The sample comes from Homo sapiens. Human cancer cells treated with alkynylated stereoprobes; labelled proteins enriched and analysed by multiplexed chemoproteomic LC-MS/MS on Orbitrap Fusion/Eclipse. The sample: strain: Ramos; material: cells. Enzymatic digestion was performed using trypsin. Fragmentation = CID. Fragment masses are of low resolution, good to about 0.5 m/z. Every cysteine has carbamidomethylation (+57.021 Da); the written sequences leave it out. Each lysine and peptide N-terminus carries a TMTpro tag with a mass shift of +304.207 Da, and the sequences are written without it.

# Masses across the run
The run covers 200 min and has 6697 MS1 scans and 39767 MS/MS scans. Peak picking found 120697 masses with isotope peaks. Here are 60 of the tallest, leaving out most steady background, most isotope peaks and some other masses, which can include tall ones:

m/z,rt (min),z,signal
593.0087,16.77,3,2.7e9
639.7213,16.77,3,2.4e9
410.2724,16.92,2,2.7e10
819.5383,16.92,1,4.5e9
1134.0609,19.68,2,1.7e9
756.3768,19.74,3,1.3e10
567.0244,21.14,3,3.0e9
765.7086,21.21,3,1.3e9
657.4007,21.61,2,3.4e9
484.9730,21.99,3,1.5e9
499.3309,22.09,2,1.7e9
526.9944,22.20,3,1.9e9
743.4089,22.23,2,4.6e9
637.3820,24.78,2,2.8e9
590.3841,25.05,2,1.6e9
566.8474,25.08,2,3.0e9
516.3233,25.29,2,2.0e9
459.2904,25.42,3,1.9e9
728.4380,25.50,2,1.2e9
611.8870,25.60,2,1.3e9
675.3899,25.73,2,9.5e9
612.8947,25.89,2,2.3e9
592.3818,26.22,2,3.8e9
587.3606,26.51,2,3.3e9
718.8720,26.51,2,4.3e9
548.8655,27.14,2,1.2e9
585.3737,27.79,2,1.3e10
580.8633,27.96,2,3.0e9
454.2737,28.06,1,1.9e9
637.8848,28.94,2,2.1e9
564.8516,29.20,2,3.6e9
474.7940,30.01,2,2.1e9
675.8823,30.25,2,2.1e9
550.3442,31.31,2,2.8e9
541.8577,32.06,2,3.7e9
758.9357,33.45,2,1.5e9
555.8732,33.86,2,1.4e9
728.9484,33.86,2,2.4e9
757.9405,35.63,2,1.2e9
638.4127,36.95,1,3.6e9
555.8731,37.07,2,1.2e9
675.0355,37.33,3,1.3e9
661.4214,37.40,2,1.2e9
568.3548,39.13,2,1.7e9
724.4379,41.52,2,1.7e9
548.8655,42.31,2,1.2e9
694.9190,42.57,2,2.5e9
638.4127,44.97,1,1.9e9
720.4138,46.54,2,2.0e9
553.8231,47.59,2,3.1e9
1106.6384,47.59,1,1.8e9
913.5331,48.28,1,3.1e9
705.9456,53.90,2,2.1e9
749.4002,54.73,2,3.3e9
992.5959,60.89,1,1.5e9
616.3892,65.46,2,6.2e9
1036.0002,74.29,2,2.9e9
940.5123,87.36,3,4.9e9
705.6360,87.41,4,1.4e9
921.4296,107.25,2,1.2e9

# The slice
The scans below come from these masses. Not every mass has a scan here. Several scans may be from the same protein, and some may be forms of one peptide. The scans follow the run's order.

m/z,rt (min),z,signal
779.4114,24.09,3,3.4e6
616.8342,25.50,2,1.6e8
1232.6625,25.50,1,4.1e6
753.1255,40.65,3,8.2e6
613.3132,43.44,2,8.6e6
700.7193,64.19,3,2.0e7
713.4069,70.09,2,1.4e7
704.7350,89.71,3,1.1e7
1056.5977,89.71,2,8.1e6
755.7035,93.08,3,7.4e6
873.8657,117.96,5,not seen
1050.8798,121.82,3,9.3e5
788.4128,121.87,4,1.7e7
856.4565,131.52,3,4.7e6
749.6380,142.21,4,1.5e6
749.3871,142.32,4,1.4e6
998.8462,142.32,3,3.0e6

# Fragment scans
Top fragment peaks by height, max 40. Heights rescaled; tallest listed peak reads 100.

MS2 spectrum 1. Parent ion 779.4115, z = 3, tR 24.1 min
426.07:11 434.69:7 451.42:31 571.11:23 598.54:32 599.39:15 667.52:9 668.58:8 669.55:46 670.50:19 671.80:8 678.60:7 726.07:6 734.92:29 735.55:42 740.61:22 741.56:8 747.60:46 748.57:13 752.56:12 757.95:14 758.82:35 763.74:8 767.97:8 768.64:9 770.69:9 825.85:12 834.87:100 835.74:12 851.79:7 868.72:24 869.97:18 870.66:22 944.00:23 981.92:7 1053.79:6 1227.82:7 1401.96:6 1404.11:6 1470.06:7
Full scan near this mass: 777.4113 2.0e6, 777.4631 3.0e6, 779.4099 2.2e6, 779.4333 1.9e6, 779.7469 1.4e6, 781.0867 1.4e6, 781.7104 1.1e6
First choice: QAYTGNNSSQIQAAM[Oxidation]K (prob. 99%)
From: Mitochondrial import receptor subunit TOM70 (TOMM70, O94826)
Explained peaks: b13++ at 834.87 | y11-H2O++ at 747.60 | y3 at 669.55 | y2 at 598.54 | y1 at 451.42 | b11++ at 734.92 | y5 at 868.72 | b8++ at 571.11 | y4 at 740.61 | y3 isotope at 670.50 | y2 isotope at 599.39 | b3 at 667.52 | b4 at 768.64 | y4 isotope at 741.56 | b9 at 1227.82 | y6 at 981.92 | b10++ at 678.60 | b11-H2O++ at 726.07 | b7 at 1053.79

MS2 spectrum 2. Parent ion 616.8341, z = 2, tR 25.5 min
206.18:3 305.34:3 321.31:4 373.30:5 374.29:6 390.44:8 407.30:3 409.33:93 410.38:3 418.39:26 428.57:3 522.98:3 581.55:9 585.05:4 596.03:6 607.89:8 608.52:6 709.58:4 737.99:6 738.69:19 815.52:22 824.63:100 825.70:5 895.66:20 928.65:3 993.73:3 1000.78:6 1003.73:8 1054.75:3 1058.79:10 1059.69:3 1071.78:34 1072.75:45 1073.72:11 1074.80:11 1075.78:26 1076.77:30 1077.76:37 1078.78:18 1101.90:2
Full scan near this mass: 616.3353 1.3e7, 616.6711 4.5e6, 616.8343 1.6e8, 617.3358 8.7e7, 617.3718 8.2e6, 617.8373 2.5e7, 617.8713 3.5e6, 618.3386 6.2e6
First choice: IYQDAYR (prob. 99%)
From: Transcription factor A, mitochondrial (TFAM, Q00059)
Explained peaks: b4 at 824.63 | y3 at 409.33 | b1 at 418.39 | y6 at 815.52 | b5 at 895.66 | b6 at 1058.79 | b2 at 581.55 | a1 at 390.44 | prec-H2O++ at 607.89 | b4 isotope at 825.70 | b3 at 709.58 | y2-NH3 at 321.31 | b6 isotope at 1059.69 | y3 isotope at 410.38

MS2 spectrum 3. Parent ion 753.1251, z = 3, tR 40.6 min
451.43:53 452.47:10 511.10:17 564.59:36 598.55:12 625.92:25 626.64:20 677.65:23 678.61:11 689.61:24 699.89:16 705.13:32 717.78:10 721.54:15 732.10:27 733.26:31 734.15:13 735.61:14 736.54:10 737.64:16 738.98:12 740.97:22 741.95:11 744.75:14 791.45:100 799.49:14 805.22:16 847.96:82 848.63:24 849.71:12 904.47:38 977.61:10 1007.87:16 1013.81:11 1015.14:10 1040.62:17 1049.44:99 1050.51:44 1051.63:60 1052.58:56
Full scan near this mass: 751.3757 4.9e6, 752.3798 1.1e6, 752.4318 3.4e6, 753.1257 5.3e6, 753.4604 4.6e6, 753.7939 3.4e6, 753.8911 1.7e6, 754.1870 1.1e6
First choice: SKPVTEGTGDIIK (prob. 99%)
From: GRIP and coiled-coil domain-containing protein 2 (GCC2, Q8IWJ2)
Explained peaks: b11++ at 847.96 | y1 at 451.43 | b12++ at 904.47 | y2 at 564.59 | b8++ at 705.13 | b6++ at 625.92 | y3 at 677.65 | b4++ at 511.10 | y7 at 1007.87 | y3 isotope at 678.61 | y1 isotope at 452.47 | y11++ at 717.78

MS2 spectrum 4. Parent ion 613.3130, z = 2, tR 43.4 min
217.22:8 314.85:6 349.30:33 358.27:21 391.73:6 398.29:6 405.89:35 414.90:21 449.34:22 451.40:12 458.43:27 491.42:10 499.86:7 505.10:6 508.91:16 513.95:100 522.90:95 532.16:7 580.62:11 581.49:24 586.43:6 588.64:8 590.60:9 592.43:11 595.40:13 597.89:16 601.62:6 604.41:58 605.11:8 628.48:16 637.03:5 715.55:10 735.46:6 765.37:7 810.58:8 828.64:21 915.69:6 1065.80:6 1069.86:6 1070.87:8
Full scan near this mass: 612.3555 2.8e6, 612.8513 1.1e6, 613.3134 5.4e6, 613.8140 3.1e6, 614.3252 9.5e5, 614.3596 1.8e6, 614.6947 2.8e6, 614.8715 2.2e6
First choice: WHSLSEY (prob. 95%)
From: Synaptotagmin-11 (SYT11, Q9BT88)
Explained peaks: b6-H2O++ at 513.95 | b6++ at 522.90 | prec-H2O++ at 604.41 | b4-H2O++ at 405.89 | b5++ at 458.43 | b4++ at 414.90 | b4 at 828.64 | b2 at 628.48 | b3 at 715.55 | b1 at 491.42 | b4-H2O at 810.58 | y3 at 398.29 | y6 at 735.46 | b5 at 915.69

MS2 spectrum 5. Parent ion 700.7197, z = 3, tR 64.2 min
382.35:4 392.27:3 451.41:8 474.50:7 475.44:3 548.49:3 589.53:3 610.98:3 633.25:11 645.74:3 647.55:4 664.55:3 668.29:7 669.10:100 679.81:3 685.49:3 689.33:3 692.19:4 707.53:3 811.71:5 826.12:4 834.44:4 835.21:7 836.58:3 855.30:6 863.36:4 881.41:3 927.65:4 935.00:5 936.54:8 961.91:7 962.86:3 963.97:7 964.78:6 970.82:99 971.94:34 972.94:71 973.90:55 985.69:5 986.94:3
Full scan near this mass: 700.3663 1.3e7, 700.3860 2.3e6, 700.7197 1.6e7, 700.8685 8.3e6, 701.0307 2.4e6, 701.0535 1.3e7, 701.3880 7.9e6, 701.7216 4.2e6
First choice: SWEEQMIEVGRK (prob. 90%)
From: Transcription factor A, mitochondrial (TFAM, Q00059)
Explained peaks: b8++ at 669.10 | y8++ at 633.25 | a5 at 936.54 | y1 at 451.41 | b4 at 836.58 | b3 at 707.53 | y3 at 664.55 | b1 at 392.27

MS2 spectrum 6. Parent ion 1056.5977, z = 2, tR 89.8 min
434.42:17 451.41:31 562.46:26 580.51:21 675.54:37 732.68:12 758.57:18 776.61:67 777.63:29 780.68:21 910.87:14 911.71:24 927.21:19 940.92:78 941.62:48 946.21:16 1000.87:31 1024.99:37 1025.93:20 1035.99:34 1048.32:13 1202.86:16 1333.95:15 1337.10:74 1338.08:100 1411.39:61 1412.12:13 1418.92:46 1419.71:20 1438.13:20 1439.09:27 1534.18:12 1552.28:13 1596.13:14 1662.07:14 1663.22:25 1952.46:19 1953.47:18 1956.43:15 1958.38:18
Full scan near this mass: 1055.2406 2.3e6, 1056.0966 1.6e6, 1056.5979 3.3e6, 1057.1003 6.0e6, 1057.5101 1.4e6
First choice: EQLTPSQIMSLEK (prob. 99%)
From: Transcription factor A, mitochondrial (TFAM, Q00059)
Explained peaks: y9 at 1337.10 | b4 at 776.61 | y6 at 1024.99 | b3 at 675.54 | y1 at 451.41 | b4 isotope at 777.63 | b2 at 562.46 | y5 at 911.71 | y2 at 580.51 | y4 at 780.68 | y10 at 1438.13 | y6 isotope at 1025.93 | b4-H2O at 758.57 | b1 at 434.42 | b12 at 1662.07

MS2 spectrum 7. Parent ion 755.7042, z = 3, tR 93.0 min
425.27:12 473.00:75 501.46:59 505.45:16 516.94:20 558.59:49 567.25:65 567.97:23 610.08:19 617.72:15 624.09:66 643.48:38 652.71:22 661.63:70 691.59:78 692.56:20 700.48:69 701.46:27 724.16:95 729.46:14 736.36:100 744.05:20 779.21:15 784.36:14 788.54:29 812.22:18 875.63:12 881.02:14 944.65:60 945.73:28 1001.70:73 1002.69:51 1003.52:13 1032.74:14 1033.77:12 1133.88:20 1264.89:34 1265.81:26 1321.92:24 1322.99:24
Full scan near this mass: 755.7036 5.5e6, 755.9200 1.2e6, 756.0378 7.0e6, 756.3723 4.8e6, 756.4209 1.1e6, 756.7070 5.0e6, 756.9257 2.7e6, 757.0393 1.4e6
First choice: TVWPDETMGPFGPQDQR (prob. 99%)
From: Cobalamin trafficking protein CblD (MMADHC, Q9H3L0)
Explained peaks: b3 at 691.59 | y8++ at 473.00 | y9 at 1001.70 | b9++ at 661.63 | y6 at 700.48 | b8-H2O++ at 624.09 | y10++ at 567.25 | y8 at 944.65 | y9++ at 501.46 | y9 isotope at 1002.69 | y5 at 643.48 | b8 at 1264.89 | y8 isotope at 945.73 | y6 isotope at 701.46 | b8 isotope at 1265.81 | b9 isotope at 1322.99 | b9 at 1321.92 | b9-H2O++ at 652.71 | b6++ at 516.94 | b7 at 1133.88 | b3 isotope at 692.56 | b12++ at 812.22 | b2 at 505.45 | y14-H2O++ at 779.21 | y11++ at 617.72 | b6 at 1032.74 | y15++ at 881.02 | a5 at 875.63

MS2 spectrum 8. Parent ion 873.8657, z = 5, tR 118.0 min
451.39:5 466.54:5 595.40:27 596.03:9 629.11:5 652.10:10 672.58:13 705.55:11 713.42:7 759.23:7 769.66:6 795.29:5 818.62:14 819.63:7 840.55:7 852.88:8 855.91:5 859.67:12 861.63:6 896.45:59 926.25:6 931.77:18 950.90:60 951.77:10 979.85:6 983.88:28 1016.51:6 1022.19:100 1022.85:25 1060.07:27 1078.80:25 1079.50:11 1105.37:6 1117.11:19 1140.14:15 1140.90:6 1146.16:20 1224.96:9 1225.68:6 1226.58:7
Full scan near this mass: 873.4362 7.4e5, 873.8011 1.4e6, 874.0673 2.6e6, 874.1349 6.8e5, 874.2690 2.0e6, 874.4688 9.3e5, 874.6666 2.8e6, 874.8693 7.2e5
First choice: ITADLLSNGIDVYPQKEFDEDSEDRLVNEK (prob. 90%)
From: Septin-9 (SEPTIN9, Q9UHD8)
Explained peaks: y20+++ at 1022.19 | y18+++ or y13++ at 950.90 | y17+++ at 896.45 | y19+++ at 983.88 | b9++ at 595.40 | y22+++ at 1078.80 | b6 at 931.77 | b5 at 818.62 | b4 at 705.55 | b10++ at 652.10 | b17-H2O++ or b27+++ at 1224.96 | y1 at 451.39

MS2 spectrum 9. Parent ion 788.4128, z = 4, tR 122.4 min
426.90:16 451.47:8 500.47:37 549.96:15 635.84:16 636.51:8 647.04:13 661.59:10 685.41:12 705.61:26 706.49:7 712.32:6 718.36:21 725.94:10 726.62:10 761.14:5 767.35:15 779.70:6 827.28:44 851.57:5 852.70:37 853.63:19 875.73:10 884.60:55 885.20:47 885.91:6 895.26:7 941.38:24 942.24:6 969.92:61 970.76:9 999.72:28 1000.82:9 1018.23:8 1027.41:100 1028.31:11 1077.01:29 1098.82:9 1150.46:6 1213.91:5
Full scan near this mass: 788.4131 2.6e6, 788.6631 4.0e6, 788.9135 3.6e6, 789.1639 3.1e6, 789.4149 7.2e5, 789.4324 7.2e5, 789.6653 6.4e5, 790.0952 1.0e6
First choice: LASEFFVDGLDSDESTLEHFKR (prob. 90%)
From: Coiled-coil domain-containing protein 32 (CCDC32, Q9BV29)
Explained peaks: y15++ at 1027.41 | y14++ at 969.92 | y12++ at 884.60 | y11++ at 827.28 | b5 at 852.70 | y16++ at 1077.01 | b6 at 999.72 | b4 at 705.61 | y13++ at 941.38 | y16+++ at 718.36 | b5 isotope at 853.63 | b5++ at 426.90 | b7++ at 549.96 | y17+++ at 767.35 | y14+++ at 647.04 | y15+++ at 685.41 | y8++ at 661.59 | y12-H2O++ at 875.73 | b6 isotope at 1000.82 | b7 at 1098.82 | y15-H2O++ at 1018.23 | b4 isotope at 706.49 | y17++ at 1150.46 | b8 at 1213.91

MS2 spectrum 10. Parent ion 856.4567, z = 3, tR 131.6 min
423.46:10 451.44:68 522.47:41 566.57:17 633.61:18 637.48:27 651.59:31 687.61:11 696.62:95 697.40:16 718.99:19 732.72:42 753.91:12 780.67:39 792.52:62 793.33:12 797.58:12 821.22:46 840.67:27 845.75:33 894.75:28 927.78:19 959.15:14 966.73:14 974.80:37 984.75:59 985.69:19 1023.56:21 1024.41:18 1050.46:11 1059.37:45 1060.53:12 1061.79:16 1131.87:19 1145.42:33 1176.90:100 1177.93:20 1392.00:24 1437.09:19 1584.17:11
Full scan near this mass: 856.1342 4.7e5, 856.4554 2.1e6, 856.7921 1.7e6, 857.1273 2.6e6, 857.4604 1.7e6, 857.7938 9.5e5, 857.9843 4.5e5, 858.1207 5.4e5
First choice: AVSAVLESDPYFGFEEAK (prob. 99%)
From: 4'-phosphopantetheine phosphatase (PANK4, Q9NVE7)
Explained peaks: b9 at 1176.90 | y9++ at 696.62 | y1 at 451.44 | b12++ at 792.52 | y6 at 984.75 | b13++ at 821.22 | b17++ at 1059.37 | b5 at 732.72 | y2 at 522.47 | y4 at 780.67 | b7 at 974.80 | b6 at 845.75 | y3 at 651.59 | b14++ at 894.75 | b10++ at 637.48 | y9 at 1392.00 | b16++ at 1023.56 | b9 isotope at 1177.93 | y6 isotope at 985.69 | b11++ at 718.99 | y5 at 927.78 | b11 at 1437.09 | y7 at 1131.87 | b4 at 633.61 | y7++ at 566.57 | b8 at 1061.79 | y6-H2O at 966.73 | b15++ or y14-H2O++ at 959.15 | y10++ at 753.91 | y11++ at 797.58 | b12 at 1584.17 | y9-H2O++ at 687.61 | b17-H2O++ at 1050.46 | b6++ at 423.46

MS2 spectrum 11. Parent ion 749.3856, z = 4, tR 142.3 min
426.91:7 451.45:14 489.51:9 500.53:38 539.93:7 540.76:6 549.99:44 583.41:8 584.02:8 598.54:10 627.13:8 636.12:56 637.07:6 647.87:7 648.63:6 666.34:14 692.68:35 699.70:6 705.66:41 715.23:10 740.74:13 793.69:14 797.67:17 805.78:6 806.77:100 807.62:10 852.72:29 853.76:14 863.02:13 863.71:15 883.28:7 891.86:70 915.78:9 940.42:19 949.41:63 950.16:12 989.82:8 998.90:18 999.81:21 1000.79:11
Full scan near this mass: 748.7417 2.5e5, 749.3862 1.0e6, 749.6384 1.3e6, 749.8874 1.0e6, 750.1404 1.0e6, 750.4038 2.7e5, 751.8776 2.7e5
Against scan 9, the neutral mass is about 156.11 Da lighter. Shared peaks include that scan's b4, b5, b5++ and b6. Moved by the same mass, divided by the ion's charge: scan 9's y12++ to 806.77 (y11++ here), y13++ to 863.02 (y12++ here), y14++ to 891.86 (y13++ here), y15++ to 949.41 (y14++ here), y16++ to 998.90 (y15++ here).
First choice: LASEFFVDGLDSDESTLEHFK (prob. 99%)
From: Coiled-coil domain-containing protein 32 (CCDC32, Q9BV29)
Explained peaks: y11++ at 806.77 | y13++ at 891.86 | y14++ at 949.41 | b9++ at 636.12 | b4 at 705.66 | b10++ at 692.68 | b5 at 852.72 | b6 at 999.81 | y15++ at 998.90 | y11-H2O++ at 797.67 | y1 at 451.45 | y15+++ at 666.34 | b12++ at 793.69 | b5 isotope at 853.76 | y12++ at 863.02 | b15-H2O++ at 950.16 | b6 isotope at 1000.79 | y2 at 598.54 | b2 at 489.51 | b14++ at 915.78 | y15-H2O++ at 989.82 | b5++ at 426.91 | y6++ at 539.93

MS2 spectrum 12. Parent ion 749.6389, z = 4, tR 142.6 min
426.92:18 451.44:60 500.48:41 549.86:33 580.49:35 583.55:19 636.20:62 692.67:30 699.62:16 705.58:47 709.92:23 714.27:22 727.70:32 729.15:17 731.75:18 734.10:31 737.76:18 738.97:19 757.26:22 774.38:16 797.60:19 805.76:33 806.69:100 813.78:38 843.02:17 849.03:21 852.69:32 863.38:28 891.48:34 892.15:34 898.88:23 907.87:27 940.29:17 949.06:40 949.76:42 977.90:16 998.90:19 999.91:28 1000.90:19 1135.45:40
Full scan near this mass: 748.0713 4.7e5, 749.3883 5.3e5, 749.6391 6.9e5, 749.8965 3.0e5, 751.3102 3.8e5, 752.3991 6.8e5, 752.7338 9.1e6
First choice: LASEFFVDGLDSDESTLEHFK via the M+1 peak (prob. 99%)
From: Coiled-coil domain-containing protein 32 (CCDC32, Q9BV29)
Explained peaks: y11++ at 806.69 | y1 at 451.44 | b4 at 705.58 | y14++ at 949.06 | y2-H2O at 580.49 | y13++ at 891.48 | b5 at 852.69 | b10++ at 692.67 | y12++ at 863.38 | y7++ at 583.55 | y15++ at 998.90 | y11-H2O++ at 797.60 | y14-H2O++ at 940.29 | y5 at 977.90

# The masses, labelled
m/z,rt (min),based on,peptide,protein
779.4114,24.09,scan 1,QAYTGNNSSQIQAAM[Oxidation]K,TOMM70
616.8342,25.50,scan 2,IYQDAYR,TFAM
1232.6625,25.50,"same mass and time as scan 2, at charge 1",IYQDAYR,TFAM
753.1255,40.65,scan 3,SKPVTEGTGDIIK,GCC2
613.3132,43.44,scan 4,WHSLSEY,SYT11
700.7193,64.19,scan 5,SWEEQMIEVGRK,TFAM
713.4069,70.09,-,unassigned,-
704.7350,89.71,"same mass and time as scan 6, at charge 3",EQLTPSQIMSLEK,TFAM
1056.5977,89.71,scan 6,EQLTPSQIMSLEK,TFAM
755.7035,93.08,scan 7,TVWPDETMGPFGPQDQR,MMADHC
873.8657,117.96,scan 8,ITADLLSNGIDVYPQKEFDEDSEDRLVNEK,SEPTIN9
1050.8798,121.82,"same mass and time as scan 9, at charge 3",LASEFFVDGLDSDESTLEHFKR,CCDC32
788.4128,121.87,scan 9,LASEFFVDGLDSDESTLEHFKR,CCDC32
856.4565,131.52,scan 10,AVSAVLESDPYFGFEEAK,PANK4
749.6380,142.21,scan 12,LASEFFVDGLDSDESTLEHFK via the M+1 peak,CCDC32
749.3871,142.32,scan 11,LASEFFVDGLDSDESTLEHFK,CCDC32
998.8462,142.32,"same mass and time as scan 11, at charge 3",LASEFFVDGLDSDESTLEHFK,CCDC32

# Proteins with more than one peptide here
- Scans 2, 5 and 6: 3 peptides of Transcription factor A, mitochondrial (TFAM, Q00059). These scans cover residues 98-104, 119-131 and 217-228 of its 246 residues.
- Scans 9, 11 and 12: 2 peptides of Coiled-coil domain-containing protein 32 (CCDC32, Q9BV29). These scans cover residues 120-141 of its 185 residues.